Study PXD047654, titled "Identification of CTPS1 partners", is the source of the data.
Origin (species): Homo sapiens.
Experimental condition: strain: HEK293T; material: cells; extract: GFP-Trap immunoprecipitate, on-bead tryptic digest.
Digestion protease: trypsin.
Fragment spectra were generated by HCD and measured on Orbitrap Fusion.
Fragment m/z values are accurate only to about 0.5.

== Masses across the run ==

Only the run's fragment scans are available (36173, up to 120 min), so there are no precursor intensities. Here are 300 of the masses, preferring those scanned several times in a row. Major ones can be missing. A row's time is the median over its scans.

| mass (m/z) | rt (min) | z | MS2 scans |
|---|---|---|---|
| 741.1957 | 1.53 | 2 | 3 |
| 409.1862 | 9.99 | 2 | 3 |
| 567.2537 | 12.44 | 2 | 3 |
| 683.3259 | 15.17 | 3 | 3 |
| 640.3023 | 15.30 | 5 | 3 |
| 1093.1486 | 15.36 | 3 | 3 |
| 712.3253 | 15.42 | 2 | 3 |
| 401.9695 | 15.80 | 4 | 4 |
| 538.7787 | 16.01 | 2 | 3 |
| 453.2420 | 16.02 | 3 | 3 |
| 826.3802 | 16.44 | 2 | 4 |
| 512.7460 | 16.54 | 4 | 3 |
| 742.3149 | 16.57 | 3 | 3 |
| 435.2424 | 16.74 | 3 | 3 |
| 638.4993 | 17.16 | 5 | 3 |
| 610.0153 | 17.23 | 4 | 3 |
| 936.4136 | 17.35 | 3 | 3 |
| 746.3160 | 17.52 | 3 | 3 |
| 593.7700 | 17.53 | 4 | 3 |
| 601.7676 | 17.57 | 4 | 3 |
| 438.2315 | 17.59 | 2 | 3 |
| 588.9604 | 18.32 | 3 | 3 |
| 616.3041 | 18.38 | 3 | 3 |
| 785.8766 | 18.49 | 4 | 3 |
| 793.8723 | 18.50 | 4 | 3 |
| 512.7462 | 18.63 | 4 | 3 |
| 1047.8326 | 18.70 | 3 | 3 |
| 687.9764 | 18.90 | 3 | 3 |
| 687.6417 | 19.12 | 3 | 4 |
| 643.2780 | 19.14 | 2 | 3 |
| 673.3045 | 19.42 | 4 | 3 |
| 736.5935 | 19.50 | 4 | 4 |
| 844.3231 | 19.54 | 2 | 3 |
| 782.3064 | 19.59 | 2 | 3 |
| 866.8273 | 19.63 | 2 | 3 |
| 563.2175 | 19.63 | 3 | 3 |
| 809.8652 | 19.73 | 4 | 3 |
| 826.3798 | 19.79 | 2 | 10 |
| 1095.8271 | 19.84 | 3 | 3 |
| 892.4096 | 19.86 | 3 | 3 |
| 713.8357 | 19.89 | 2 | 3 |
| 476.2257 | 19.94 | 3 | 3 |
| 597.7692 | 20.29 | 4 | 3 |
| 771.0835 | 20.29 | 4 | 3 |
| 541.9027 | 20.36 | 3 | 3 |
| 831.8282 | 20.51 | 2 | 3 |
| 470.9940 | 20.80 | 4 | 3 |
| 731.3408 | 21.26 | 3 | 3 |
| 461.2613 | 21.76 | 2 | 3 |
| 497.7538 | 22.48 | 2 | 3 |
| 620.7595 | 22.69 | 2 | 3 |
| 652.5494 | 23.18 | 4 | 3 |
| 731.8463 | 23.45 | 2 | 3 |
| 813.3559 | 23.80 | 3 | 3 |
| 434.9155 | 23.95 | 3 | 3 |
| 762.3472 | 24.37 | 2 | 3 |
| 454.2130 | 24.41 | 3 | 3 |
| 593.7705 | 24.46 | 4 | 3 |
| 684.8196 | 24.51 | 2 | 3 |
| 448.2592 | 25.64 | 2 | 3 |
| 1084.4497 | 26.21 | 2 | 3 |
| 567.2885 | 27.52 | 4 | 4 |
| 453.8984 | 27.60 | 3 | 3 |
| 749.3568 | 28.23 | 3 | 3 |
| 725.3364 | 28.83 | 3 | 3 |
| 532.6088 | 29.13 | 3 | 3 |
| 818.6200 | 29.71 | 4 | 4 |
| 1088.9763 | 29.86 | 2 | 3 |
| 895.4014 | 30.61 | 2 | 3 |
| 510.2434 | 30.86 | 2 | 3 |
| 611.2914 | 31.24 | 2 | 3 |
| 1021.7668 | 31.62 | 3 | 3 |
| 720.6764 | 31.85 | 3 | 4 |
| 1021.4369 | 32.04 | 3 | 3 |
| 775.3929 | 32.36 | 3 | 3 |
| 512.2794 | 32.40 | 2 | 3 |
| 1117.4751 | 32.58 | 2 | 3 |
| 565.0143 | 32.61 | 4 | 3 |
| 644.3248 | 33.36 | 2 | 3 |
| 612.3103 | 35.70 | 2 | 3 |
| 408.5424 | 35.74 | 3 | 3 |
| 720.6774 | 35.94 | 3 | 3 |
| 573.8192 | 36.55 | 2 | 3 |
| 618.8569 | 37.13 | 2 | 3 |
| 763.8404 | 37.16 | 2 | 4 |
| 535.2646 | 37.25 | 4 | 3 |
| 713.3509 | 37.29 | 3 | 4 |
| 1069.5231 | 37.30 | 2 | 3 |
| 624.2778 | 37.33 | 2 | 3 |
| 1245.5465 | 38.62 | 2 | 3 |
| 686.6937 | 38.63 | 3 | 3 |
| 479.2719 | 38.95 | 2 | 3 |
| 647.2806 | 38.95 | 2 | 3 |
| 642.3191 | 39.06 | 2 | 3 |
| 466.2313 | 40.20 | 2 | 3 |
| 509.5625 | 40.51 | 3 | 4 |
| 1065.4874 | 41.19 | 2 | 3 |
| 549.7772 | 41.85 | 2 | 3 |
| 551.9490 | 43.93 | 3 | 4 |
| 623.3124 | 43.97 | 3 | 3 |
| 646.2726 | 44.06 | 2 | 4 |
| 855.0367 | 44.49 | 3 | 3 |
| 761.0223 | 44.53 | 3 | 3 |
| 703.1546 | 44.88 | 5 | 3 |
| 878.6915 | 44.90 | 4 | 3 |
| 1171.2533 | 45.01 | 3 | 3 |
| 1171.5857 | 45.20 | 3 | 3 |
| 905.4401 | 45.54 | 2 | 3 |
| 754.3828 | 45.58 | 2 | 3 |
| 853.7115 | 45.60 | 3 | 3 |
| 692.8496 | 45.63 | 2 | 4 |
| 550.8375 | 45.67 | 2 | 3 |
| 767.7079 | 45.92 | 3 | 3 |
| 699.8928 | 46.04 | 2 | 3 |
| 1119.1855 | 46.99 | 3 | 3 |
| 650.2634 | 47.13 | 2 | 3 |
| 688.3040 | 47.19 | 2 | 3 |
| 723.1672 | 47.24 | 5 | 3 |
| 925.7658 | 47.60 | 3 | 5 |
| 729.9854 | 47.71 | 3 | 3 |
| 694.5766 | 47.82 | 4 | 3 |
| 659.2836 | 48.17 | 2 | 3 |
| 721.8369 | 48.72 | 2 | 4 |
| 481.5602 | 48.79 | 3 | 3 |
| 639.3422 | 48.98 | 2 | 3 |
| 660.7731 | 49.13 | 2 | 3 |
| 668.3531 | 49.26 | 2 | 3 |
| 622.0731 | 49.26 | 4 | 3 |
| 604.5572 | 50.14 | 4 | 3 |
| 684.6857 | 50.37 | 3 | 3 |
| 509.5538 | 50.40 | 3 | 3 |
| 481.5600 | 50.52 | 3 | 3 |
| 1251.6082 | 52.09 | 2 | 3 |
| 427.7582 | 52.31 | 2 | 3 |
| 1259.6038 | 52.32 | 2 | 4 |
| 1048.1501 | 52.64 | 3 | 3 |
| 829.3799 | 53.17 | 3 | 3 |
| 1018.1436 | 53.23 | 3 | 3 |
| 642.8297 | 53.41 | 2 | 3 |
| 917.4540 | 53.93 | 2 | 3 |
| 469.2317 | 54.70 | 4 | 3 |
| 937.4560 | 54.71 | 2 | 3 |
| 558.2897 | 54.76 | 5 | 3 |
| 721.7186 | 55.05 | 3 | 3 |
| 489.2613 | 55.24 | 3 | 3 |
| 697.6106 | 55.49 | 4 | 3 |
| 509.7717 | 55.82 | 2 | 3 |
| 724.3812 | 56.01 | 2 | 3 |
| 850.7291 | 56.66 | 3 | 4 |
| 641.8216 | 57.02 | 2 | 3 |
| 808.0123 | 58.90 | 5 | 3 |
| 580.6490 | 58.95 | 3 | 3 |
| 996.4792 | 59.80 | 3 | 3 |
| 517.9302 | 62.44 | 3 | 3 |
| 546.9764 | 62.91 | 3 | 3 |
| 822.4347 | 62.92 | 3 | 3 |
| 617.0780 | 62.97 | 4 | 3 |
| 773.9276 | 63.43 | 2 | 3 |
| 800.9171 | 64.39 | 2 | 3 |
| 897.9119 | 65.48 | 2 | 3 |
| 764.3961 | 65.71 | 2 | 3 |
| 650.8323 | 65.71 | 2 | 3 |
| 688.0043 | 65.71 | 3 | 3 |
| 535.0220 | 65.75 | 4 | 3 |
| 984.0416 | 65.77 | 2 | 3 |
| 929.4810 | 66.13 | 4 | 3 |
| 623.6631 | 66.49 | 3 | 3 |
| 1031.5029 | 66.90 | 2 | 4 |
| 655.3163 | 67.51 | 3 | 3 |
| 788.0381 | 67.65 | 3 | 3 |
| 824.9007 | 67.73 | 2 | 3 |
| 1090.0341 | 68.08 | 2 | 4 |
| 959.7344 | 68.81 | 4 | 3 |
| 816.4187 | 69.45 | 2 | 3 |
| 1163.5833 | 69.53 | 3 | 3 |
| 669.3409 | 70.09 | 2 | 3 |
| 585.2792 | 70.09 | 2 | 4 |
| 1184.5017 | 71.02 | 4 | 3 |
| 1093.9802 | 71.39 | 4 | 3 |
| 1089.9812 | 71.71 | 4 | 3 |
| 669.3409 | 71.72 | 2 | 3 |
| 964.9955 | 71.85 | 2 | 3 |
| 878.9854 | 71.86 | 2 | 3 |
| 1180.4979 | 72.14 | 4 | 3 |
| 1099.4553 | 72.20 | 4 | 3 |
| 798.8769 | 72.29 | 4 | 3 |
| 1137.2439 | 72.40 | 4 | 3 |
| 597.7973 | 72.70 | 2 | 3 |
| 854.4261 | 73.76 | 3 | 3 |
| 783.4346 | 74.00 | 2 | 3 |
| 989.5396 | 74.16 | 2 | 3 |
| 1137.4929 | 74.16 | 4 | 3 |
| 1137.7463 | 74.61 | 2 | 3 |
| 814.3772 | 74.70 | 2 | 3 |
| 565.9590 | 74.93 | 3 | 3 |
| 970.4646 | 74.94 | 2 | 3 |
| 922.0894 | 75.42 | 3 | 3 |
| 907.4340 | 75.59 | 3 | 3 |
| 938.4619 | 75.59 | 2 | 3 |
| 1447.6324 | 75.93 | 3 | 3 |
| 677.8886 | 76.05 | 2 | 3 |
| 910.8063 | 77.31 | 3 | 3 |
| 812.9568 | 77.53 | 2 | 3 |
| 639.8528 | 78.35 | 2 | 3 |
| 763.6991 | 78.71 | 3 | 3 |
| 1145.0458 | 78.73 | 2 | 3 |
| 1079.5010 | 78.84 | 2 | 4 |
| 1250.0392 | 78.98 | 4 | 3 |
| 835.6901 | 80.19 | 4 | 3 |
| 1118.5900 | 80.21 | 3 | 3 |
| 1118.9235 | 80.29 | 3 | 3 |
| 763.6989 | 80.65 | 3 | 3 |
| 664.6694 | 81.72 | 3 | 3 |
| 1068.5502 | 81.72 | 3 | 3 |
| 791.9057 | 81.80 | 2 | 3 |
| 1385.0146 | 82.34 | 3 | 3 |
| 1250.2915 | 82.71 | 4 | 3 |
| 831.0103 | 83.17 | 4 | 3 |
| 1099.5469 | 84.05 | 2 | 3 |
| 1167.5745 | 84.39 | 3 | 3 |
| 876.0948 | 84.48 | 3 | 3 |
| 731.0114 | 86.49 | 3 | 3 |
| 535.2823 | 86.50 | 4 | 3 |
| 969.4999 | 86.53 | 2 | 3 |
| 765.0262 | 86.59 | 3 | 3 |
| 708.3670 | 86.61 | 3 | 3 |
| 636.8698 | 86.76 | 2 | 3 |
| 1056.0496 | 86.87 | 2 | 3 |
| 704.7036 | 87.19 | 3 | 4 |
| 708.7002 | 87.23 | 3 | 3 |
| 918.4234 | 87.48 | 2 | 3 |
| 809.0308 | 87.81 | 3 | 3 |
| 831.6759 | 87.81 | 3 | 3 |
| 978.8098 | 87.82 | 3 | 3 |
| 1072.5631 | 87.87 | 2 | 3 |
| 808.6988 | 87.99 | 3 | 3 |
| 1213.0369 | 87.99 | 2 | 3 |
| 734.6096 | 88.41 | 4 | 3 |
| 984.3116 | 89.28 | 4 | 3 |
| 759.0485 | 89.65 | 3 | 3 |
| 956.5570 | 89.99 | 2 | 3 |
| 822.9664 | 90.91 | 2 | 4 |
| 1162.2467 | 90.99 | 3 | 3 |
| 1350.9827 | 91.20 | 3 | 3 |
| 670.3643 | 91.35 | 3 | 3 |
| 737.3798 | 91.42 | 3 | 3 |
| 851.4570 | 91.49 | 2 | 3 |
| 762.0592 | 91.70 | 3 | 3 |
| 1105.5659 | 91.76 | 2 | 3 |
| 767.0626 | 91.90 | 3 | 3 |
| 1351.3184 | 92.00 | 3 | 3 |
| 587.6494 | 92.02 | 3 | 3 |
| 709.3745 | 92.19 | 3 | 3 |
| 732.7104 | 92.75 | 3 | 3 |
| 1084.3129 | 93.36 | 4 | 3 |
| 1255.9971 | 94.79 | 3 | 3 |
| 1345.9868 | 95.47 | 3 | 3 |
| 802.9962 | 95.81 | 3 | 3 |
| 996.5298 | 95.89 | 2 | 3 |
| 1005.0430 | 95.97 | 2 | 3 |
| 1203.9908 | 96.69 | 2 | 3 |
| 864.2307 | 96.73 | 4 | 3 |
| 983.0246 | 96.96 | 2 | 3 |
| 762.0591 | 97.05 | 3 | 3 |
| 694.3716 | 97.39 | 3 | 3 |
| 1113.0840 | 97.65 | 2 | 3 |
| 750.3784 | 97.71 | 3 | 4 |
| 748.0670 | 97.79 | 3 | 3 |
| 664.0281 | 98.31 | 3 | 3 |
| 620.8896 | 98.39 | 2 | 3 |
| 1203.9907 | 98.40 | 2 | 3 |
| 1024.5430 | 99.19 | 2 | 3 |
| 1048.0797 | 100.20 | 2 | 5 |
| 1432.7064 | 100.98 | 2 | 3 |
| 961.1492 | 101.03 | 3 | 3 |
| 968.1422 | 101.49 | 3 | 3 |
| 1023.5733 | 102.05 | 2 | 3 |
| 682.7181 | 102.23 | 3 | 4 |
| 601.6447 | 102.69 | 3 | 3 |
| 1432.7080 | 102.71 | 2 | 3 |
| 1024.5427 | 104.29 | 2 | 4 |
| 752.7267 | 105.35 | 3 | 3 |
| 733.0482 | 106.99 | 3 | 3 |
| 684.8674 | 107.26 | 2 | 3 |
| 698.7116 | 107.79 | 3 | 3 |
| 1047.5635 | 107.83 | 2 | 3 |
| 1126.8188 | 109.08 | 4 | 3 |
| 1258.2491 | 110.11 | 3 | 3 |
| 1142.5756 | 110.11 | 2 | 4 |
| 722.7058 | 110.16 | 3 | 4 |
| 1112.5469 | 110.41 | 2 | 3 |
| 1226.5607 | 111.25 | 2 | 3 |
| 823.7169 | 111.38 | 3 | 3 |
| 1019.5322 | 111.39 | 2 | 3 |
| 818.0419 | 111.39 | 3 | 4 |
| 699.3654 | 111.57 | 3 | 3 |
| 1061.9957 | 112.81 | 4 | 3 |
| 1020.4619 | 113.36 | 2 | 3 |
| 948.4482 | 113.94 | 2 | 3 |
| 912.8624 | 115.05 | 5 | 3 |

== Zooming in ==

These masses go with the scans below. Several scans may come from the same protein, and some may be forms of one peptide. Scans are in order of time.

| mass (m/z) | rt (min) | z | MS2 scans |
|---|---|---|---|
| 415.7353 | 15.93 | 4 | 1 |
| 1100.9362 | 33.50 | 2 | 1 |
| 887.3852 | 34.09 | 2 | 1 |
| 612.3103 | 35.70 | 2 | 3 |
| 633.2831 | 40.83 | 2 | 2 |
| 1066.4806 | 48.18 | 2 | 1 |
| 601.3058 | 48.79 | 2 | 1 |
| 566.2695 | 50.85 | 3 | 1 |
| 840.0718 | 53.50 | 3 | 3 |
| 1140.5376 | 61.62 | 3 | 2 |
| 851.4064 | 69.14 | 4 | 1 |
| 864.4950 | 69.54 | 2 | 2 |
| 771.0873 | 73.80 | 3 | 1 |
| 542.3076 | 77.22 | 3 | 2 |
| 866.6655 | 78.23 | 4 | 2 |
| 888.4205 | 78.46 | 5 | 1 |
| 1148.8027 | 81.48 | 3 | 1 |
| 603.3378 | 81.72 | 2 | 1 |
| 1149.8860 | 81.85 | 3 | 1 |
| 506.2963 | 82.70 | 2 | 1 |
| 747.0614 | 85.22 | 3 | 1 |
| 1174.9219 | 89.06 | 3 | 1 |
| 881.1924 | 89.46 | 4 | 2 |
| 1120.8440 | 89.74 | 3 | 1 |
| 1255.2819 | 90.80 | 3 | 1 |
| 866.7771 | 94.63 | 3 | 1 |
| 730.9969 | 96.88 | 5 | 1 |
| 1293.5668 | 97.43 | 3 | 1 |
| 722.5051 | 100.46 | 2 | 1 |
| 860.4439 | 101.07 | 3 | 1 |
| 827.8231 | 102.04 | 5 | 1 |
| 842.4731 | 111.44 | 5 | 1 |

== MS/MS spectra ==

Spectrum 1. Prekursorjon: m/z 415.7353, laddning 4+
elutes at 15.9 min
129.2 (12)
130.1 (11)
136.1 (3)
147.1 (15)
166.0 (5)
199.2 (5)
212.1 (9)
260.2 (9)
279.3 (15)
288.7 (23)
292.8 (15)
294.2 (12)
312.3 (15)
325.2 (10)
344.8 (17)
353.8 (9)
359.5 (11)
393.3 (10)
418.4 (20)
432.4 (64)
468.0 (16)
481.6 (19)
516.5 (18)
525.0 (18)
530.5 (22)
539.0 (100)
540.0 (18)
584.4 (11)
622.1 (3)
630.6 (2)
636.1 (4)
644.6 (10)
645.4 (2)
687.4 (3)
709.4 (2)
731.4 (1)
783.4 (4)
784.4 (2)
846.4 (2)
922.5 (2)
Ion assignments: y1 = 147.1, y2 = 260.2, y5 = 584.4, y5^2 = 292.8, b2 = 294.2, b6^2 = 432.4, b6^3 = 288.7, b7^2 = 481.6, b8^2 = 539.0, b10^2 = 644.6, b11^3 = 468.0, y1-H2O = 129.2
Peptide: HRHRFEVNPNLIK
Chance of being right: 0.99
Source protein: CTP synthase 2 (CTPS2, Q9NRF8)

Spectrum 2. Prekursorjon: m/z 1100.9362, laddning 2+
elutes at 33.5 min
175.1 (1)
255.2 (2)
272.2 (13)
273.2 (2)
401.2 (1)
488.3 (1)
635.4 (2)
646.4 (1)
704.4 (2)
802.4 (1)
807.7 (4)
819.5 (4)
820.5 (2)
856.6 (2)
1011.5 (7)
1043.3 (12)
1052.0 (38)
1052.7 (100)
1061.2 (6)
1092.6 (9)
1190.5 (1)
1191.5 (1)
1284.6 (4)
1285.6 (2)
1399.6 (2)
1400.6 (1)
Ion assignments: y1 = 175.1, y2 = 272.2, y3 = 401.2, y4 = 488.3, y5 = 635.4, y6 = 802.4, y10 = 1190.5, b6 = 646.4, b9 = 1011.5, b12 = 1284.6, b13 = 1399.6, y2-NH3 = 255.2, y6-H3PO4 = 704.4, y7-H3PO4 = 819.5, y14-H3PO4^2 = 807.7, precursor-H3PO4^2 = 1052.0, y7-H3PO4 13C = 820.5, y10 13C = 1191.5, b12 13C = 1285.6, b13 13C = 1400.6
Peptide: LSSSDRYSDASDDS[Phospho]FSEPR
Chance of being right: 0.95
Source protein: CTP synthase 2 (CTPS2, Q9NRF8)

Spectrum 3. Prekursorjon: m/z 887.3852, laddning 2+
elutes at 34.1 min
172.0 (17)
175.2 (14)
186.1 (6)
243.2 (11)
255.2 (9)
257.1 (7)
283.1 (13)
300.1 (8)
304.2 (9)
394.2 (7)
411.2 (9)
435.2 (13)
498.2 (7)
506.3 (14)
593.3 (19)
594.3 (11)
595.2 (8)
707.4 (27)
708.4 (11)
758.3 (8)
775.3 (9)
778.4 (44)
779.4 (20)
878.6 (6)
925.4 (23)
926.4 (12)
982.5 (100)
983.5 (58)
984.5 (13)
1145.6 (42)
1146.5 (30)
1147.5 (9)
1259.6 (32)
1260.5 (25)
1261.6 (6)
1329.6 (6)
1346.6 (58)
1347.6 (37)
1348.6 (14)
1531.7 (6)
Ion assignments: y1 = 175.2, y2 = 304.2, y3 = 435.2, y4 = 506.3, y5 = 593.3, y6 = 707.4, y7 = 778.4, y8 = 925.4, y9 = 982.5, y10 = 1145.6, y11 = 1259.6, y12 = 1346.6, y14 = 1531.7, b2 = 172.0, b3 = 243.2, b4 = 300.1, y12-NH3 = 1329.6, b4-NH3 = 283.1, b5-NH3 = 411.2, b6-NH3 = 498.2, b8-NH3 = 775.3, precursor-H2O^2 = 878.6, y6 13C = 708.4, y7 13C = 779.4, y8 13C = 926.4, y9 13C = 983.5, y10 13C = 1146.5, y11 13C = 1260.5, y12 13C = 1347.6
Peptide: GNAGQSNYGFANSAMER
Chance of being right: 0.99
Source protein: Fatty acid synthase (FASN, P49327)

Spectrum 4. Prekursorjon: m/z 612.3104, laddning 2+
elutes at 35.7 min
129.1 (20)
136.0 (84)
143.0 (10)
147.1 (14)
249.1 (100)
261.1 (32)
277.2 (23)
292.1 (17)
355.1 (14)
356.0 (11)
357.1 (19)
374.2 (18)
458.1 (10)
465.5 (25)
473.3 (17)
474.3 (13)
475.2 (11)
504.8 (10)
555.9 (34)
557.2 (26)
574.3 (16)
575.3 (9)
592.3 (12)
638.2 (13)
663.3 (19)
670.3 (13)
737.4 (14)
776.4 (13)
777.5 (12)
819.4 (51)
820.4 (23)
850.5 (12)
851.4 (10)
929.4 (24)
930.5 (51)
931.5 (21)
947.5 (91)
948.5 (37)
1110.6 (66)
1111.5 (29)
Ion assignments: y1 = 147.1, y7 = 850.5, y8 = 947.5, b2 = 277.2, b3 = 374.2, b4 = 473.3, b8 = 930.5, y1-H2O = 129.1, b6-H2O = 670.3, a2 = 249.1, b8 13C = 931.5, y8 13C = 948.5
Peptide: M[Oxidation]EPVSKNKM[Oxidation]K
Chance of being right: 0.99
Source protein: Tudor domain-containing protein 15 (TDRD15, B5MCY1)

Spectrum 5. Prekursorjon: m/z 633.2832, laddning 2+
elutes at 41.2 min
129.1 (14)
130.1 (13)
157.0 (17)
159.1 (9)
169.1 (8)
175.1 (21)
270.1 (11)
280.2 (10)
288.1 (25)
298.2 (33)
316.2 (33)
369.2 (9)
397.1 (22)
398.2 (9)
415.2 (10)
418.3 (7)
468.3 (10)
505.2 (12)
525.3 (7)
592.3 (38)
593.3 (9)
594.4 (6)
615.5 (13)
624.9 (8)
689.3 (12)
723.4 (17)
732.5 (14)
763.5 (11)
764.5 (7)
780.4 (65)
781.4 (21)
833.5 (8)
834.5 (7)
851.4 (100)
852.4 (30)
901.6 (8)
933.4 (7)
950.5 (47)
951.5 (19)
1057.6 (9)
Ion assignments: no ion series assigned
Peptide: unassigned

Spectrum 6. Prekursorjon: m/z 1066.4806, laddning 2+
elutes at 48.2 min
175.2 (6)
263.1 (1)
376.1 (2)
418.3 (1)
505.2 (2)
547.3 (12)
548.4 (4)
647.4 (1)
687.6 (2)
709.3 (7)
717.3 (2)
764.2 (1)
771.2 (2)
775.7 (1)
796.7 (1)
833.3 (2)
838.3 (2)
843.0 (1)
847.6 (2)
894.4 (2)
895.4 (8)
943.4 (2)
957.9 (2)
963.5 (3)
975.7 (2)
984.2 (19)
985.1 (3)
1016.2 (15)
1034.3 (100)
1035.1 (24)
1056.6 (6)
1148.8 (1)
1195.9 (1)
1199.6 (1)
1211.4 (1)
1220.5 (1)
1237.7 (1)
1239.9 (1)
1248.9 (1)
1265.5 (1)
Ion assignments: y1 = 175.2, y5 = 709.3, b8 = 1034.3, b8 13C = 1035.1
Peptide: R[Deamidated]MSEEMRLLEM[Oxidation]EFEER
Chance of being right: 0.15
Not ruled out: R[Deamidated]MSEEM[Oxidation]RLLEMEFEER (0.10); RMSEEMRLLEM[Oxidation]EFEER selected as M+1 (0.05); something else (0.70)
Source protein: Inositol 1,4,5-trisphosphate receptor-interacting protein-like 1 (ITPRIPL1, Q6GPH6), if the peptide is right

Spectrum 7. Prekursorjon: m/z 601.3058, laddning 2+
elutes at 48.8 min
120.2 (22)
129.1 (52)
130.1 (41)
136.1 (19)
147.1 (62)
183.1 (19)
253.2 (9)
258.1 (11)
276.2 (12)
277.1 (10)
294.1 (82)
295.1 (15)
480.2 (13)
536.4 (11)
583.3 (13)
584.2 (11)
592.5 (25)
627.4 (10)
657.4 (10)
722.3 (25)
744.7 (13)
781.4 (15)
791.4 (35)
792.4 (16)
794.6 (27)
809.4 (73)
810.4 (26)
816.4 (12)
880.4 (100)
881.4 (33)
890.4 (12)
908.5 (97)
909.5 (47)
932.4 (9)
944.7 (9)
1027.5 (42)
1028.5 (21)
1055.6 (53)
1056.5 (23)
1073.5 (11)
Ion assignments: y1 = 147.1, y2 = 294.1, y4 = 480.2, y8 = 932.4, b6 = 722.3, b7 = 809.4, b8 = 908.5, b9 = 1055.6, y1-H2O = 129.1, b2-NH3 = 253.2, b7-H2O = 791.4, b8-H2O = 890.4, a7 = 781.4, y2-H2O or y5^2 = 276.2, precursor-H2O^2 = 592.5, imm(F) = 120.2, imm(Y) = 136.1, b7 13C = 810.4, b8 13C = 909.5, b9 13C = 1056.5
Peptide: LRDCYASVFK
Chance of being right: 0.99
Source protein: CTP synthase 2 (CTPS2, Q9NRF8)

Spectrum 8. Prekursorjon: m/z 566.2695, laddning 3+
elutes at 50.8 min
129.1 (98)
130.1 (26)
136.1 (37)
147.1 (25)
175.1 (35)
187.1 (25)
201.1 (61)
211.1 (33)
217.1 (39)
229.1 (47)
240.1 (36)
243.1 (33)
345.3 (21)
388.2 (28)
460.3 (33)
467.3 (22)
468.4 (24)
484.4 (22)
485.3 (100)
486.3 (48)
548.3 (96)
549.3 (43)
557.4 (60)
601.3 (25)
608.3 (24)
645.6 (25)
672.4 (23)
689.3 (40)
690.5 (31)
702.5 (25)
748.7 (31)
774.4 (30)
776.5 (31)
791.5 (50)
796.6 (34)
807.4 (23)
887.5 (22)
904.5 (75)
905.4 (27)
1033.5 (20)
Ion assignments: no ion series assigned
Peptide: none found

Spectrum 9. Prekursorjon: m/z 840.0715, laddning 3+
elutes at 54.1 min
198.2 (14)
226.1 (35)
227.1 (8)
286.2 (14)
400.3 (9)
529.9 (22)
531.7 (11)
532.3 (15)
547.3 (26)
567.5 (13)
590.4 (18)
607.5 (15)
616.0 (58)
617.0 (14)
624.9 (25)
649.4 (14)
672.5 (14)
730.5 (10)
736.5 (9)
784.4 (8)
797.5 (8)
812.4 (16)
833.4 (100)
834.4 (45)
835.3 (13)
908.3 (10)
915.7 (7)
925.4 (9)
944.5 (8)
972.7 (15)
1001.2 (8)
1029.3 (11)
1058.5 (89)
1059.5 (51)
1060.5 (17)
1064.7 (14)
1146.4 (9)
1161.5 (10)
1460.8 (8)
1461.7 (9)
Ion assignments: no ion series assigned
Peptide: no confident match

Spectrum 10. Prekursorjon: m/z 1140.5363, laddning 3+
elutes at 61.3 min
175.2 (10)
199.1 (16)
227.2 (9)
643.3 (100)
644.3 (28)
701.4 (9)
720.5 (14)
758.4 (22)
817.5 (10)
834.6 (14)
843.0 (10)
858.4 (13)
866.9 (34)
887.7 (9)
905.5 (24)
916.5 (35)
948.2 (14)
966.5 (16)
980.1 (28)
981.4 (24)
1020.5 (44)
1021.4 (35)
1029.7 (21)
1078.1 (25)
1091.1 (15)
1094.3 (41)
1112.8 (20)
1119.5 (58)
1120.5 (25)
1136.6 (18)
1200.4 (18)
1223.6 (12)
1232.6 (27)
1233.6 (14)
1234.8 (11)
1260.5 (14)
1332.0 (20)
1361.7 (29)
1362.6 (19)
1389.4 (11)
Ion assignments: y1 = 175.2, y5 = 643.3, y6 = 758.4, y7 = 905.5, y8 = 1020.5, y9 = 1119.5, y10 = 1232.6, y11 = 1361.7, b2 = 227.2, b10 = 1223.6, b14^2 = 858.4, b16^2 = 980.1, b17^2 = 1029.7, b18^2 = 1094.3, b20^2 = 1200.4, a2 = 199.1, b6-NH3 or b12^2 = 720.5, y5 13C = 644.3, y8 13C = 1021.4, y9 13C = 1120.5, y10 13C = 1233.6, y11 13C = 1362.6
Peptide: LLPERKEVEETDEM[Oxidation]DQVELVDFDPNQER selected as M+1
Chance of being right: 0.85
Not ruled out: something else (0.15)
Source protein: DnaJ homolog subfamily A member 1 (DNAJA1, P31689)

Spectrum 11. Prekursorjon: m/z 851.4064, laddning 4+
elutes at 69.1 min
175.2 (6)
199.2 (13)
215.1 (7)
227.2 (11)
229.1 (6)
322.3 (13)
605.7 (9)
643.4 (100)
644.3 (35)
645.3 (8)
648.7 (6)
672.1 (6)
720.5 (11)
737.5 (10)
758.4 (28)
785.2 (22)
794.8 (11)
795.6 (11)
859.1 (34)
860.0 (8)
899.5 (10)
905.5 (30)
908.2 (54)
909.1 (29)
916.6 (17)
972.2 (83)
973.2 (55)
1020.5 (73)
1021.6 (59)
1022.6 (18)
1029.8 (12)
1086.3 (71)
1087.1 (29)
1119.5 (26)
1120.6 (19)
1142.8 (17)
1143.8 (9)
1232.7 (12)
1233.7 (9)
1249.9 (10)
Ion assignments: y1 = 175.2, y5 = 643.4, y5^2 = 322.3, y6 = 758.4, y7 = 905.5, y8 = 1020.5, y9 = 1119.5, y10 = 1232.7, b2 = 227.2, b6 = 737.5, b13^2 = 785.2, b15^2 = 908.2, b15^3 = 605.7, b16^2 = 972.2, b16^3 = 648.7, b18^2 = 1086.3, b19^2 = 1142.8, b21^2 = 1249.9, a2 = 199.2, b12^2 or b6-NH3 = 720.5, y5 13C = 644.3, y9 13C = 1120.6, y10 13C = 1233.7
Peptide: LLPERKEVEETDEMDQVELVDFDPNQER
Chance of being right: 0.99
Source protein: DnaJ homolog subfamily A member 1 (DNAJA1, P31689)

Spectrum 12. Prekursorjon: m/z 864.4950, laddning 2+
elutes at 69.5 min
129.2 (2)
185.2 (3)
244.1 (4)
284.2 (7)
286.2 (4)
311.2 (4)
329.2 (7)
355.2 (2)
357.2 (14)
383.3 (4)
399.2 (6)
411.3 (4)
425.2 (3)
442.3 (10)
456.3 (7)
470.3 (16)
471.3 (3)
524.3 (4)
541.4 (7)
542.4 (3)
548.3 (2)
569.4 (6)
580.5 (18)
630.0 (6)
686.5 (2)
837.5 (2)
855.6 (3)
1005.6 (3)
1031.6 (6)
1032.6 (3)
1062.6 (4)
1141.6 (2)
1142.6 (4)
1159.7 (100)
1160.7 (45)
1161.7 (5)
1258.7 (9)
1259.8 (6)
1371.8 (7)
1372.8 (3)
Ion assignments: y10 = 1005.6, y11 = 1062.6, y12 = 1159.7, y12^2 = 580.5, y13 = 1258.7, y13^2 = 630.0, y14 = 1371.8, y14^2 = 686.5, b3 = 244.1, b4 = 357.2, b5 = 470.3, b6 = 569.4, y1-H2O = 129.2, y12-H2O = 1141.6, y12-NH3 = 1142.6, a4 = 329.2, a5 = 442.3, a6 = 541.4, precursor-H2O^2 = 855.6, b5 13C = 471.3, y12 13C = 1160.7, y13 13C = 1259.8, y14 13C = 1372.8
Peptide: ADGILVPGGFGIRGTLGK
Chance of being right: 0.90
Source protein: CTP synthase 2 (CTPS2, Q9NRF8)

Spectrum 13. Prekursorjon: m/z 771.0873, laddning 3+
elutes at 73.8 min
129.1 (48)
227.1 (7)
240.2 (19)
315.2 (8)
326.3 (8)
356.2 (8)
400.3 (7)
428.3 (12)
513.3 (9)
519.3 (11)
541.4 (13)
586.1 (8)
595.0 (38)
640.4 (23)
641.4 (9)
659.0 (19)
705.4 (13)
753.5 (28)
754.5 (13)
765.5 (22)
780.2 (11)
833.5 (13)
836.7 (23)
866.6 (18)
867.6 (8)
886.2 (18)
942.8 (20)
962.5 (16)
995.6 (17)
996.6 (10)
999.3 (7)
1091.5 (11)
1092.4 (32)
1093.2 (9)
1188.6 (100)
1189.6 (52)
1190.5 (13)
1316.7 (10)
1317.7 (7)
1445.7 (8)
Ion assignments: y4 = 519.3, y5 = 705.4, y6 = 833.5, y7 = 962.5, y8 = 1091.5, y9 = 1188.6, y9^2 = 595.0, y10 = 1316.7, y10^2 = 659.0, y11 = 1445.7, y12^2 = 780.2, y13^2 = 836.7, y14^2 = 886.2, y15^2 = 942.8, y16^2 = 999.3, y18^2 = 1092.4, b4 = 428.3, b5 = 541.4, b6 = 640.4, b7 = 753.5, b8 = 866.6, b9 = 995.6, a4 = 400.3, a5 = 513.3, b6 13C = 641.4, b7 13C = 754.5, b8 13C = 867.6, b9 13C = 996.6, y9 13C = 1189.6, y10 13C = 1317.7
Peptide: KGEILVIIEKPEEQWWSAR
Chance of being right: 0.99
Source protein: Crk-like protein (CRKL, P46109)

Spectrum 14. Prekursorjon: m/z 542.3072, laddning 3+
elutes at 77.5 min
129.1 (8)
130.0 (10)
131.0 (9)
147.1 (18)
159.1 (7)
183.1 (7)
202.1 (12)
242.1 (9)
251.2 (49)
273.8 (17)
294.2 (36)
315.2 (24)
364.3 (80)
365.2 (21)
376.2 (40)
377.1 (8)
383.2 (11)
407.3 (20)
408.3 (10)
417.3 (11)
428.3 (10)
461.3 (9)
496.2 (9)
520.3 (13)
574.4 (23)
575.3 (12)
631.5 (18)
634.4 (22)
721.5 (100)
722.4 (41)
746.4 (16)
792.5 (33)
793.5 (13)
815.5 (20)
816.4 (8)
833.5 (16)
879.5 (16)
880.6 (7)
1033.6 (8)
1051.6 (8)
Ion assignments: y1 = 147.1, y2 = 294.2, y3 = 407.3, y4 = 520.3, y5 = 634.4, y6 = 721.5, y7 = 792.5, y8 = 879.5, y10 = 1051.6, b2 = 251.2, b3 = 364.3, b3^2 = 183.1, b4 = 461.3, b5 = 574.4, b7 = 746.4, b8 = 833.5, b8^2 = 417.3, b10^2 = 496.2, y1-H2O = 129.1, y1-NH3 = 130.0, y10-H2O = 1033.6, b8-H2O = 815.5, y12^2 or b6 = 631.5, b3 13C = 365.2, y6 13C = 722.4, y7 13C = 793.5, b8-H2O 13C = 816.4, y8 13C = 880.6
Peptide: LHLPIGDSASNLLFK
Chance of being right: 0.99
Source protein: CTP synthase 2 (CTPS2, Q9NRF8)

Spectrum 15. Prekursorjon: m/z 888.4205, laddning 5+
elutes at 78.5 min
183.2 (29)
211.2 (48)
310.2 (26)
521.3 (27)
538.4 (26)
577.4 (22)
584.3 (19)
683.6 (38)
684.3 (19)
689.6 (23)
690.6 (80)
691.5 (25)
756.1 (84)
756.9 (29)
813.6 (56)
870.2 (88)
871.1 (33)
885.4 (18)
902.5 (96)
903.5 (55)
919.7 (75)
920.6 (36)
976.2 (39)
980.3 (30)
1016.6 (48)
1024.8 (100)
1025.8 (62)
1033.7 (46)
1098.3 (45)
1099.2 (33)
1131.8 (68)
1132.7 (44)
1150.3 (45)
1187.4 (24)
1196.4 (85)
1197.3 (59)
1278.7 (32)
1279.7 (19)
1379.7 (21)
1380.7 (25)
Ion assignments: y5 = 521.3, y9 = 902.5, y10 = 1016.6, y11^2 = 577.4, y13 = 1379.7, y14^2 = 756.1, y15^2 = 813.6, y17^2 = 919.7, y18^2 = 976.2, y19^2 = 1024.8, y19^3 = 683.6, y32^3 = 1150.3, b17^2 = 1098.3, b19^2 = 1196.4, y9-NH3 = 885.4, b10^2 or y13^2 = 690.6, y9 13C = 903.5
Peptide: NC[Glutathione]LNLKDADSTEFRPNAPVPLVIDMPEHNPGNLGGTMR
Chance of being right: 0.30
Not ruled out: something else (0.70)
Source protein: CTP synthase 2 (CTPS2, Q9NRF8), if the peptide is right

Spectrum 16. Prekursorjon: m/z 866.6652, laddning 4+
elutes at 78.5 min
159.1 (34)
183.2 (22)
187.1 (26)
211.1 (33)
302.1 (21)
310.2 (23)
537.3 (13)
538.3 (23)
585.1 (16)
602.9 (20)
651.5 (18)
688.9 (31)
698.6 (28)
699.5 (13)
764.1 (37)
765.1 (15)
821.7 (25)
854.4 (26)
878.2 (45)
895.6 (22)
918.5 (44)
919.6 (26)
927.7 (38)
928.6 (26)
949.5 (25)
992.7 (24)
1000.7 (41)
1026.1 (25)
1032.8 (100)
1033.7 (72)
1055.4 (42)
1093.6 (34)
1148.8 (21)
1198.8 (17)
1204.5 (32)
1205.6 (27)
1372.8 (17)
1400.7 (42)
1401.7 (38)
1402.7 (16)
Ion assignments: y5 = 537.3, y9 = 918.5, y13^2 = 698.6, y14^2 = 764.1, y16^2 = 878.2, y17^2 = 927.7, y19^2 = 1032.8, y19^3 = 688.9, y26^3 = 949.5, y30^3 = 1093.6, b2 = 187.1, b3 = 302.1, b6^2 = 310.2, b11 = 1204.5, b11^2 = 602.9, b12^2 = 651.5, b13 = 1400.7, a2 = 159.1, a13 = 1372.8, b19-H2O^2 or y28^3 = 1026.1, y9 13C = 919.6, b11 13C = 1205.6, b13 13C = 1401.7
Peptide: DADSTEFRPNAPVPLVIDMPEHNPGNLGGTM[Oxidation]R
Chance of being right: 0.99
Source protein: CTP synthase 2 (CTPS2, Q9NRF8)

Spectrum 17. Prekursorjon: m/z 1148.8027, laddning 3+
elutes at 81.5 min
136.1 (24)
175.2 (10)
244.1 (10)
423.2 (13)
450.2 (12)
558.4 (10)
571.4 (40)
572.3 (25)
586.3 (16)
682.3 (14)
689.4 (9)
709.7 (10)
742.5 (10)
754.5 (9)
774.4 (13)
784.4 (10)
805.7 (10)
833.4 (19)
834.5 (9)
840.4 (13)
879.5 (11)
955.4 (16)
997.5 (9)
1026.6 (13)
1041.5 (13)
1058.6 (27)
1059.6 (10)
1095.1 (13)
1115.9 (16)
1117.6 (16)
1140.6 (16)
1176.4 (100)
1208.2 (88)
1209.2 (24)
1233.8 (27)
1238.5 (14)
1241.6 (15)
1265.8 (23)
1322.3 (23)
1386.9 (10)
Ion assignments: y1 = 175.2, y3 = 450.2, y7 = 955.4, y9 = 1233.8, y17^2 = 1095.1, y19^2 = 1208.2, y20^2 = 1265.8, y21^2 = 1322.3, y22^2 = 1386.9, b4 = 423.2, b5 = 586.3, b7-H2O = 784.4, b11-H2O = 1238.5, a5 = 558.4, y12^2 or a7 = 774.4, imm(Y) = 136.1
Peptide: SGYDYSELDPEMEM[Oxidation]AYEGQYDAYRDQFR
Chance of being right: 0.50
Not ruled out: SGYDYSELDPEM[Oxidation]EMAYEGQYDAYRDQFR (0.40)
Source protein: A-kinase anchor protein 8-like (AKAP8L, Q9ULX6)

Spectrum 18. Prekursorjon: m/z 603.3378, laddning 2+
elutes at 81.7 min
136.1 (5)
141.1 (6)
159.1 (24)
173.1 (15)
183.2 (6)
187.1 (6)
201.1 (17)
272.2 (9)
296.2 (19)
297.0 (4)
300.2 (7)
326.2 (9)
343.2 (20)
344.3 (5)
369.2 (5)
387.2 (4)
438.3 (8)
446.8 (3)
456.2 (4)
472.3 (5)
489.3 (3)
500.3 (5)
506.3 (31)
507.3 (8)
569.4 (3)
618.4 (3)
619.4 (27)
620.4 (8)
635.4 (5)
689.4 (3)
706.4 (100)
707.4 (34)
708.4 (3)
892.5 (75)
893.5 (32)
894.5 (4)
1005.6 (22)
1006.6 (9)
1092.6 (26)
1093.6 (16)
Ion assignments: y3 = 343.2, y4 = 506.3, y5 = 619.4, y6 = 706.4, y7 = 892.5, y7^2 = 446.8, y8 = 1005.6, y9 = 1092.6, b2 = 201.1, b4 = 500.3, y3-NH3 = 326.2, y4-NH3 = 489.3, y6-NH3 = 689.4, b2-H2O = 183.2, b3-H2O = 296.2, b5-H2O = 569.4, a2 = 173.1, a4 = 472.3, imm(Y) = 136.1, imm(W) = 159.1, y4 13C = 507.3, y5 13C = 620.4, y6 13C = 707.4, y7 13C = 893.5, y8 13C = 1006.6, y9 13C = 1093.6
Peptide: ISLWSLYPRA
Chance of being right: 0.99
Source protein: Guanine nucleotide-binding protein subunit beta-like protein 1 (GNB1L, Q9BYB4)

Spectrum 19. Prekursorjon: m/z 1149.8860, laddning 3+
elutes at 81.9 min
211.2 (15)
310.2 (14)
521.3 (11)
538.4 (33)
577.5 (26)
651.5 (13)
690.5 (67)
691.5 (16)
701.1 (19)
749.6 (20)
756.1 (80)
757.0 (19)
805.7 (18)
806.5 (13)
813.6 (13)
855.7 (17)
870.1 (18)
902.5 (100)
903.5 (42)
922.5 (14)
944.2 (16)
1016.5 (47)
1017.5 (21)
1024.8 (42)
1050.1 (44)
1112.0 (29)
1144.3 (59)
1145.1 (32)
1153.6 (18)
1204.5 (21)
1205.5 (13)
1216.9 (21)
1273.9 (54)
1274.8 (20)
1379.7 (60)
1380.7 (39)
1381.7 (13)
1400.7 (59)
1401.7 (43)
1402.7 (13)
Relative to scan 16, the neutral mass is about 16.00 Da lighter. Recurring here: that scan's b6^2, b11, b12^2 and b13. Moved by the same mass, divided by the ion's charge: scan 16's y5 to 521.3, y9 to 902.5, y13^2 to 690.5, y14^2 to 756.1, y16^2 to 870.1.
Ion assignments: y5 = 521.3, y9 = 902.5, y10 = 1016.5, y11 = 1153.6, y11^2 = 577.5, y13 = 1379.7, y13^2 = 690.5, y14^2 = 756.1, y15^2 = 813.6, y16^2 = 870.1, y19^2 = 1024.8, y26^3 = 944.2, b6^2 = 310.2, b8 = 922.5, b11 = 1204.5, b12^2 = 651.5, b13 = 1400.7, b13^2 = 701.1, b14^2 = 749.6, b16^2 = 855.7, b22^2 = 1216.9, b23^2 = 1273.9, y9 13C = 903.5, y10 13C = 1017.5, b11 13C = 1205.5, y13 13C = 1380.7, b13 13C = 1401.7
Peptide: DADSTEFRPNAPVPLVIDMPEHNPGNLGGTMR
Chance of being right: 0.90
Source protein: CTP synthase 2 (CTPS2, Q9NRF8)

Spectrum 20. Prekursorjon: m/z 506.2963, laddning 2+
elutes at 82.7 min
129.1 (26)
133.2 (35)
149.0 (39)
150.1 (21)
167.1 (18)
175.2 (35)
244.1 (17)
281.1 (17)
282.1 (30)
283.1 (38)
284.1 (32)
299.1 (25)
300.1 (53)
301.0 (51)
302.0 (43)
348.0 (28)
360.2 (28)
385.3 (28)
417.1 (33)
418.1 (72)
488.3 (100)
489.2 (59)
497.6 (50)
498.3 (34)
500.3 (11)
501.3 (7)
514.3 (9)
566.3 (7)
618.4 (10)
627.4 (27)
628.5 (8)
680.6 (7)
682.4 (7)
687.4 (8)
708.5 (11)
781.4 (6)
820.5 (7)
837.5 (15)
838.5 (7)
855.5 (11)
Ion assignments: y1 = 175.2, y4 = 514.3, y5 = 627.4, y7 = 855.5, b3 = 385.3, b4 = 498.3, b6 = 708.5, b7 = 837.5, b7-NH3 = 820.5, a1 = 129.1, a6 = 680.6, precursor-H2O^2 = 497.6, y5 13C = 628.5
Peptide: RLDLPIER
Chance of being right: 0.80
Not ruled out: something else (0.20)
Source protein: CTP synthase 1 (CTPS1, P17812), if the peptide is right

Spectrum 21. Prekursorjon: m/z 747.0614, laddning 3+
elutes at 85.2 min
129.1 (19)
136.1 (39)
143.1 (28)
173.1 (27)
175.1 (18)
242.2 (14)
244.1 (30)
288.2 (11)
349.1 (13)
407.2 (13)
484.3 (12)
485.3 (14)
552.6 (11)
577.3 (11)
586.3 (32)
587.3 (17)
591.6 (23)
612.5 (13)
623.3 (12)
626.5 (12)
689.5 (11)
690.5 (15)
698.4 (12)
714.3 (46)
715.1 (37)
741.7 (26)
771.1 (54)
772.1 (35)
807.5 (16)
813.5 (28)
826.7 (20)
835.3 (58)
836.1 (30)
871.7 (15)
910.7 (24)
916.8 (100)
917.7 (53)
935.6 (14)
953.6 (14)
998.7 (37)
Ion assignments: y1 = 175.1, y2 = 288.2, y4 = 484.3, y5 = 612.5, y8 = 910.7, y10^2 = 591.6, y12^2 = 714.3, y13^2 = 771.1, y14^2 = 835.3, y15^2 = 916.8, y17^3 = 689.5, b2 = 173.1, b3 = 244.1, b4 = 407.2, b6 = 698.4, imm(Y) = 136.1
Peptide: DGAYYQLFVRDGQLQPVLR selected as M+1
Chance of being right: 0.99
Source protein: tRNA (34-2'-O)-methyltransferase regulator WDR6 (WDR6, Q9NNW5)

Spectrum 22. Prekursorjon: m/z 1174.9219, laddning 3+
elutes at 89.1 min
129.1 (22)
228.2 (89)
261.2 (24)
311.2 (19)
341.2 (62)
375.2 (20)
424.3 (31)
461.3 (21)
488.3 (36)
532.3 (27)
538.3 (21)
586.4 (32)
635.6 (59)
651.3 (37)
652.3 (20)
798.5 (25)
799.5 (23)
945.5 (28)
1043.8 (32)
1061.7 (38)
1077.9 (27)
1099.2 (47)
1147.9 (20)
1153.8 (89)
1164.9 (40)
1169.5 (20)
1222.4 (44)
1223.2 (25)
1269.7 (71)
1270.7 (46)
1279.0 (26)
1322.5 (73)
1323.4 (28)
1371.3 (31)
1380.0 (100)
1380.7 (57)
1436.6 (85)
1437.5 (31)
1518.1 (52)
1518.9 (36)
Ion assignments: y3 = 461.3, y4 = 532.3, y6 = 798.5, y7 = 945.5, y10 = 1269.7, y10^2 = 635.6, y17^2 = 1043.8, y19^2 = 1164.9, y20^2 = 1222.4, y21^2 = 1279.0, y22^2 = 1322.5, y23^2 = 1380.0, y25^2 = 1518.1, b2 = 228.2, b3 = 341.2, b4 = 488.3, b5 = 651.3, y1-H2O = 129.1, y26^3 or b9-H2O = 1061.7, y27^3 or y18-H2O^2 = 1099.2, y24^2 or b12 = 1436.6, b5 13C = 652.3, y10 13C = 1270.7
Peptide: LNLM[Oxidation]YIDSIDLEKITETEDPVKFHEAWQK selected as M+1
Chance of being right: 0.99
Source protein: CTP synthase 2 (CTPS2, Q9NRF8)

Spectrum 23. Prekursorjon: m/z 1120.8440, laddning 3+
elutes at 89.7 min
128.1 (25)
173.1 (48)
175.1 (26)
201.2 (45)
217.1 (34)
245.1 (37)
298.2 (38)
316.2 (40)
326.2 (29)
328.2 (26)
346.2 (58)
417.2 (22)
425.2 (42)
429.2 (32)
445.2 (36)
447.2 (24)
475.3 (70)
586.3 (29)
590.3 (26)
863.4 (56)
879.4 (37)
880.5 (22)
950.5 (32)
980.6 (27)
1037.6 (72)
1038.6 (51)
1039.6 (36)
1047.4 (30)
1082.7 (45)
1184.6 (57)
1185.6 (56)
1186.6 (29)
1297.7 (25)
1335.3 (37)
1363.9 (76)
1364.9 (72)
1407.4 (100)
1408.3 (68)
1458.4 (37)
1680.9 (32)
Ion assignments: y4 = 475.3, y5 = 590.3, y8 = 879.4, y9 = 980.6, y10 = 1037.6, y11 = 1184.6, y12 = 1297.7, y26^2 = 1363.9, y27^2 = 1407.4, y28^2 = 1458.4, b2 = 201.2, b3 = 316.2, b4 = 445.2, b3-H2O = 298.2, a2 = 173.1, a4 = 417.2, y8 13C = 880.5, y10 13C = 1038.6
Peptide: VTDETSGCSLTCAQFHPDGLIFGTGTMDSQIK selected as M+1
Chance of being right: 0.50
Not ruled out: VTDETSGCSLTCAQ[Deamidated]FHPDGLIFGTGTMDSQIK (0.25); something else (0.25)
Source protein: Pre-mRNA-processing factor 19 (PRPF19, Q9UMS4), if the peptide is right

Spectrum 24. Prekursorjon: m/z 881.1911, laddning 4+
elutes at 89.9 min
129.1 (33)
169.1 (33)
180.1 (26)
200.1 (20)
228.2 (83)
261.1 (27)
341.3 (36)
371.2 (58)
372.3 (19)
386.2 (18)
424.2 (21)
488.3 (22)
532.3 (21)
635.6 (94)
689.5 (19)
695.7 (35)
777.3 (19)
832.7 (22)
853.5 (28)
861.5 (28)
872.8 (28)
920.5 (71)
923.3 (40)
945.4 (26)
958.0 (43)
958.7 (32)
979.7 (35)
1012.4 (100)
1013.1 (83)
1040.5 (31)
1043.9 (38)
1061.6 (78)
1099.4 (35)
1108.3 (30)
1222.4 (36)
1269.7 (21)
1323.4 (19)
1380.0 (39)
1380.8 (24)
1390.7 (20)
Ion assignments: y4 = 532.3, y7 = 945.4, y10 = 1269.7, y10^2 = 635.6, y14^2 = 872.8, y15^2 = 923.3, y16^2 = 979.7, y17^2 = 1043.9, y18^2 = 1108.3, y20^2 = 1222.4, y23^2 = 1380.0, y23^3 = 920.5, y24^3 = 958.0, y25^3 = 1012.4, b2 = 228.2, b3 = 341.3, b4 = 488.3, y1-H2O = 129.1, b7-H2O = 861.5, a2 = 200.1, y26^3 or b9-H2O = 1061.6
Peptide: LNLM[Oxidation]YIDSIDLEKITETEDPVKFHEAWQK
Chance of being right: 0.99
Source protein: CTP synthase 2 (CTPS2, Q9NRF8)

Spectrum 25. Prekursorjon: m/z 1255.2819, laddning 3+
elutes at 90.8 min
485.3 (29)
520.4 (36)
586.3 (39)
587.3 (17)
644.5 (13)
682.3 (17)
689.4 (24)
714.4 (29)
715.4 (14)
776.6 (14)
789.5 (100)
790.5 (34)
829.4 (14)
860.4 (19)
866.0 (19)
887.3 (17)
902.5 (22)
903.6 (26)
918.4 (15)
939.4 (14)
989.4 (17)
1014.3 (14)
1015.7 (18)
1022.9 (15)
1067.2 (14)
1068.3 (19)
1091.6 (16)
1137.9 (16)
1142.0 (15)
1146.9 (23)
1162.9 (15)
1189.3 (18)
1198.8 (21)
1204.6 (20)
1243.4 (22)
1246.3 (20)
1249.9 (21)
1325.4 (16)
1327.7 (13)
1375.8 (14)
Ion assignments: y4 = 520.4, y7 = 789.5, y8 = 902.5, y9 = 1015.7, b8 = 860.4, b20^2 = 1146.9, b23^2 = 1325.4, y7 13C = 790.5
Peptide: KDEELSSALEKMENQSENNDIDEVIIPTAPLYK selected as M+1
Chance of being right: 0.85
Not ruled out: something else (0.15)
Source protein: Tumor susceptibility gene 101 protein (TSG101, Q99816)

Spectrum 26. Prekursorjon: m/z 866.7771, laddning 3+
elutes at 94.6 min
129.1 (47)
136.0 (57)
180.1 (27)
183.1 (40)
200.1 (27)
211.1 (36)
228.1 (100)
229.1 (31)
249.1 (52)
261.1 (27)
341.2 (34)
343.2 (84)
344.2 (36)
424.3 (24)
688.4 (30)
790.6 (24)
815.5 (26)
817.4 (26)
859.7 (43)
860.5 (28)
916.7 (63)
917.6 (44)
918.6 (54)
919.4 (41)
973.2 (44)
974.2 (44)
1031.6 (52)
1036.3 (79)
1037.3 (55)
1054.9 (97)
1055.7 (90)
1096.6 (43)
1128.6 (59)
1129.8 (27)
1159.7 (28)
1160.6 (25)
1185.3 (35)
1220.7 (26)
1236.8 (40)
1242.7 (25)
Ion assignments: y3 = 343.2, y6 = 688.4, y7 = 817.4, y8 = 918.6, y9 = 1031.6, y10 = 1159.7, y14^2 = 815.5, y16^2 = 916.7, y17^2 = 973.2, y18^2 = 1054.9, b2 = 228.1, b3 = 341.2, y1-H2O = 129.1, y11-H2O^3 = 424.3, b2-NH3 = 211.1, a2 = 200.1, imm(Y) = 136.0, y10 13C = 1160.6
Peptide: LNLM[Oxidation]YIDSIDLEKITETEDPVK selected as M+3
Chance of being right: 0.99
Source protein: CTP synthase 2 (CTPS2, Q9NRF8)

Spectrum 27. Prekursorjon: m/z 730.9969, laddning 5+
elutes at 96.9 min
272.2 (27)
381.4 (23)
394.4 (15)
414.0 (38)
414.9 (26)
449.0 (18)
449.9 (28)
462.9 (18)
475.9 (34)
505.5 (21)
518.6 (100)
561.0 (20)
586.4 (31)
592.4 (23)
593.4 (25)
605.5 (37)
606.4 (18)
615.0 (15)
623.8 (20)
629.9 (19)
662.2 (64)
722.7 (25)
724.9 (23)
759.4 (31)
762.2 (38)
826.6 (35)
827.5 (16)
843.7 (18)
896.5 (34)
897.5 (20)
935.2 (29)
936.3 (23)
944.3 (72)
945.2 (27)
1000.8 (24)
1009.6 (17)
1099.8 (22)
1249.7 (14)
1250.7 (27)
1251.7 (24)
Ion assignments: y2 = 272.2, y7 = 759.4, y8 = 896.5, y8^2 = 449.0, y9 = 1009.6, y9^2 = 505.5, y11^2 = 605.5, y12^2 = 662.2, y14^2 = 762.2, y15^2 = 826.6, b13^2 = 722.7, b15^2 = 843.7, b18^3 = 629.9, b19^2 = 1000.8, b18-H2O^2 = 935.2, b21-H2O^2 = 1099.8, b18^2 or y26^3 = 944.3, y8 13C = 897.5
Peptide: VSVHVIEGDHRTLLEGSGLESIISIIHSSLAEPR
Chance of being right: 0.90
Source protein: Fatty acid synthase (FASN, P49327)

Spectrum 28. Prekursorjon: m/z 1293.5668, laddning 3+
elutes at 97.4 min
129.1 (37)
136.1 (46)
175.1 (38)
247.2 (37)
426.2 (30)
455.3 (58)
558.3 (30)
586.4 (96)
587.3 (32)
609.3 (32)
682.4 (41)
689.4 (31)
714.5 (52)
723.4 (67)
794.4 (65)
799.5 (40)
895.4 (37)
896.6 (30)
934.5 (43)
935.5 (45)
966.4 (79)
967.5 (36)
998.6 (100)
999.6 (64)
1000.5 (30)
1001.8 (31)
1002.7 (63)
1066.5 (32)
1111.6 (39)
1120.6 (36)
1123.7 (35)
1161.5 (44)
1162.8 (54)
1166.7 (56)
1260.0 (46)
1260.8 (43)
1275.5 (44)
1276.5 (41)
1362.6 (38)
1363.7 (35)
Ion assignments: y1 = 175.1, y5 = 609.3, y6 = 723.4, y7 = 794.4, y9 = 998.6, y10 = 1161.5, y11 = 1275.5, y12 = 1362.6, y19^2 = 1001.8, b22^2 = 1166.7, imm(Y) = 136.1, y9 13C = 999.6, y11 13C = 1276.5, y12 13C = 1363.7
Peptide: EACPELDYFVVFSSVSCGRGNAGQSNYGFANSAM[Oxidation]ER
Chance of being right: 0.90
Source protein: Fatty acid synthase (FASN, P49327)

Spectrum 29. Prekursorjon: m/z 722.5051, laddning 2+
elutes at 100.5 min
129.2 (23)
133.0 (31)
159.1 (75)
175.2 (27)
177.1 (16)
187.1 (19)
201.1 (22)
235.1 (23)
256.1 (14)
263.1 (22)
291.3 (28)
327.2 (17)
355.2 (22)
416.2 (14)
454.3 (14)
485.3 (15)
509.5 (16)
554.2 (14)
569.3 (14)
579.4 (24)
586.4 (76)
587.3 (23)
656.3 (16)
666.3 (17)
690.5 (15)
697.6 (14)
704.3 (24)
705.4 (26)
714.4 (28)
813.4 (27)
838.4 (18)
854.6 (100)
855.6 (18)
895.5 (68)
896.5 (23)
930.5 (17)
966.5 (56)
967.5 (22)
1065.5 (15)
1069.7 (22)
Ion assignments: no ion series assigned
Peptide: unknown

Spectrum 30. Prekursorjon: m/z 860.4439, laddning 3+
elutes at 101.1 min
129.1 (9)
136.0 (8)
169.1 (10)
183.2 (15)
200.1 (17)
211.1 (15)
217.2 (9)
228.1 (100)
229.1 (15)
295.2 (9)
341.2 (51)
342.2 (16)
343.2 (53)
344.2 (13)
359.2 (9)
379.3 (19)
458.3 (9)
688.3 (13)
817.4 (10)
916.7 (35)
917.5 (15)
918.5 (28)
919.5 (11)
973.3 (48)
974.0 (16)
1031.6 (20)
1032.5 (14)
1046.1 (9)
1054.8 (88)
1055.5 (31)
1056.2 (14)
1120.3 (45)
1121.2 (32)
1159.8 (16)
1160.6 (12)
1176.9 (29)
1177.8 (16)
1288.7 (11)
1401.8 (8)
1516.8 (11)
Ion assignments: y3 = 343.2, y4 = 458.3, y6 = 688.3, y7 = 817.4, y8 = 918.5, y9 = 1031.6, y10 = 1159.8, y11 = 1288.7, y12 = 1401.8, y13 = 1516.8, y16^2 = 916.7, y17^2 = 973.3, y18^2 = 1054.8, y19^2 = 1120.3, y20^2 = 1176.9, b2 = 228.1, b3 = 341.2, y1-H2O = 129.1, b2-NH3 = 211.1, a2 = 200.1, imm(Y) = 136.0, y8 13C = 919.5, y9 13C = 1032.5, y10 13C = 1160.6
Peptide: LNLMYIDSIDLEKITETEDPVK
Chance of being right: 0.99
Source protein: CTP synthase 2 (CTPS2, Q9NRF8)

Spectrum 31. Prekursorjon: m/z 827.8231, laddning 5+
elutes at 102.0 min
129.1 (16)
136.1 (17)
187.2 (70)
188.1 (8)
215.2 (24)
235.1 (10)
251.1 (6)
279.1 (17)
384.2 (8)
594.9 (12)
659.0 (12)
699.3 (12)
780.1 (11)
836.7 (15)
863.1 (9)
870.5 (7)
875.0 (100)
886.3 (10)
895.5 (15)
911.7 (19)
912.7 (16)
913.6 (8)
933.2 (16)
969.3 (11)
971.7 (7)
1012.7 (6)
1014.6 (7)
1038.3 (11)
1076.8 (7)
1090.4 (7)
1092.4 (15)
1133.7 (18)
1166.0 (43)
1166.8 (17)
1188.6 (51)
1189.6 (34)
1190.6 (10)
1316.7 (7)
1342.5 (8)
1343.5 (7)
Ion assignments: y9 = 1188.6, y9^2 = 594.9, y10 = 1316.7, y10^2 = 659.0, y12^2 = 780.1, y13^2 = 836.7, y14^2 = 886.3, y18^2 = 1092.4, y21^3 = 863.1, y22^2 = 1342.5, y22^3 = 895.5, y23^3 = 933.2, y26^3 = 1038.3, y30^3 = 1166.0, b2 = 215.2, a2 = 187.2, imm(Y) = 136.1, y9 13C = 1189.6
Peptide: TLYDFPGNDAEDLPFKKGEILVIIEKPEEQWWSAR selected as M+1
Chance of being right: 0.90
Source protein: Crk-like protein (CRKL, P46109)

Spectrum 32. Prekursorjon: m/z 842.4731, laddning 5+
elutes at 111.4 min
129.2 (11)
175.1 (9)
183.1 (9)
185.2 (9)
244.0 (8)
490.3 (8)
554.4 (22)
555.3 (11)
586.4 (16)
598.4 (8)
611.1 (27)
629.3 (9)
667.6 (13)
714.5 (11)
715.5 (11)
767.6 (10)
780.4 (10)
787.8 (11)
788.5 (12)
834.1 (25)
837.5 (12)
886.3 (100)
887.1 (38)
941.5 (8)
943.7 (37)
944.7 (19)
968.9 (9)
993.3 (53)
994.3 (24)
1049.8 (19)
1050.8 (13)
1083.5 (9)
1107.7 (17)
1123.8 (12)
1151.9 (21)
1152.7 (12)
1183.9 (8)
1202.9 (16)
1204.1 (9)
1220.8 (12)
Ion assignments: no ion series assigned
Peptide: unidentified

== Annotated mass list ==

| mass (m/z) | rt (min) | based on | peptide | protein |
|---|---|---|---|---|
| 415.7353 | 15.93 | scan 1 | HRHRFEVNPNLIK | CTPS2 |
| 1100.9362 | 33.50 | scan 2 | LSSSDRYSDASDDS[Phospho]FSEPR | CTPS2 |
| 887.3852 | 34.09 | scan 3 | GNAGQSNYGFANSAMER | FASN |
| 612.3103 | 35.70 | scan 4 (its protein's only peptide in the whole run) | M[Oxidation]EPVSKNKM[Oxidation]K | TDRD15 (rests on one peptide) |
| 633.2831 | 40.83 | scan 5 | unknown | - |
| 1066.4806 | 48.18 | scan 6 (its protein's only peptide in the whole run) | R[Deamidated]MSEEMRLLEM[Oxidation]EFEER (only a guess) | ITPRIPL1, if the peptide is right (rests on one peptide) |
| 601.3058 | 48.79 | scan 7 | LRDCYASVFK | CTPS2 |
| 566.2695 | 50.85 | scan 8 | unknown | - |
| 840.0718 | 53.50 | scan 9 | unknown | - |
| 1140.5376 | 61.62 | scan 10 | LLPERKEVEETDEM[Oxidation]DQVELVDFDPNQER selected as M+1 | DNAJA1 |
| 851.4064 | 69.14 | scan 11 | LLPERKEVEETDEMDQVELVDFDPNQER | DNAJA1 |
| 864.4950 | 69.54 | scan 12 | ADGILVPGGFGIRGTLGK | CTPS2 |
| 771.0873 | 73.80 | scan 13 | KGEILVIIEKPEEQWWSAR | CRKL |
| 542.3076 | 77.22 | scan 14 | LHLPIGDSASNLLFK | CTPS2 |
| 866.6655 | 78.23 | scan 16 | DADSTEFRPNAPVPLVIDMPEHNPGNLGGTM[Oxidation]R | CTPS2 |
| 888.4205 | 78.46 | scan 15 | NC[Glutathione]LNLKDADSTEFRPNAPVPLVIDMPEHNPGNLGGTMR (only a guess) | CTPS2, if the peptide is right |
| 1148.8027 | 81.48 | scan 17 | SGYDYSELDPEMEM[Oxidation]AYEGQYDAYRDQFR (site uncertain) | AKAP8L |
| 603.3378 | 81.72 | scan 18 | ISLWSLYPRA | GNB1L |
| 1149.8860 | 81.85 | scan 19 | DADSTEFRPNAPVPLVIDMPEHNPGNLGGTMR | CTPS2 |
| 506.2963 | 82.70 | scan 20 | RLDLPIER (uncertain) | CTPS1, if the peptide is right |
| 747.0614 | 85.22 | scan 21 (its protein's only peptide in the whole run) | DGAYYQLFVRDGQLQPVLR selected as M+1 | WDR6 (rests on one peptide) |
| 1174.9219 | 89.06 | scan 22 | LNLM[Oxidation]YIDSIDLEKITETEDPVKFHEAWQK selected as M+1 | CTPS2 |
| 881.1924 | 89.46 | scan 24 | LNLM[Oxidation]YIDSIDLEKITETEDPVKFHEAWQK | CTPS2 |
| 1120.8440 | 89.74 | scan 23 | VTDETSGCSLTCAQFHPDGLIFGTGTMDSQIK selected as M+1 (only a guess) | PRPF19, if the peptide is right |
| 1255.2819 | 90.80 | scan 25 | KDEELSSALEKMENQSENNDIDEVIIPTAPLYK selected as M+1 | TSG101 |
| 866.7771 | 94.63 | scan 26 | LNLM[Oxidation]YIDSIDLEKITETEDPVK selected as M+3 | CTPS2 |
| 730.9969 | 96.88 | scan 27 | VSVHVIEGDHRTLLEGSGLESIISIIHSSLAEPR | FASN |
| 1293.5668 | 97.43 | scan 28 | EACPELDYFVVFSSVSCGRGNAGQSNYGFANSAM[Oxidation]ER | FASN |
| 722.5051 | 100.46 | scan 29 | unknown | - |
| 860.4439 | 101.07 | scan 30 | LNLMYIDSIDLEKITETEDPVK | CTPS2 |
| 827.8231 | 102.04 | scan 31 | TLYDFPGNDAEDLPFKKGEILVIIEKPEEQWWSAR selected as M+1 | CRKL |
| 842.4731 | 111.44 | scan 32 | unknown | - |

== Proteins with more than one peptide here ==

- Scans 1, 2, 7, 12, 14, 16, 19, 22, 24, 26 and 30: 8 peptides of CTP synthase 2 (CTPS2, Q9NRF8). These scans cover residues 270-284, 310-319, 332-360, 364-381, 418-449, 478-490 and 561-579 of its 586 residues. Scan 15 may belong here too.
- Scans 3, 27 and 28: 3 peptides of Fatty acid synthase (FASN, P49327). These scans cover residues 2008-2043 and 2472-2505 of its 2511 residues.
- Scans 13 and 31: 2 peptides of Crk-like protein (CRKL, P46109). These scans cover residues 130-164 of its 303 residues.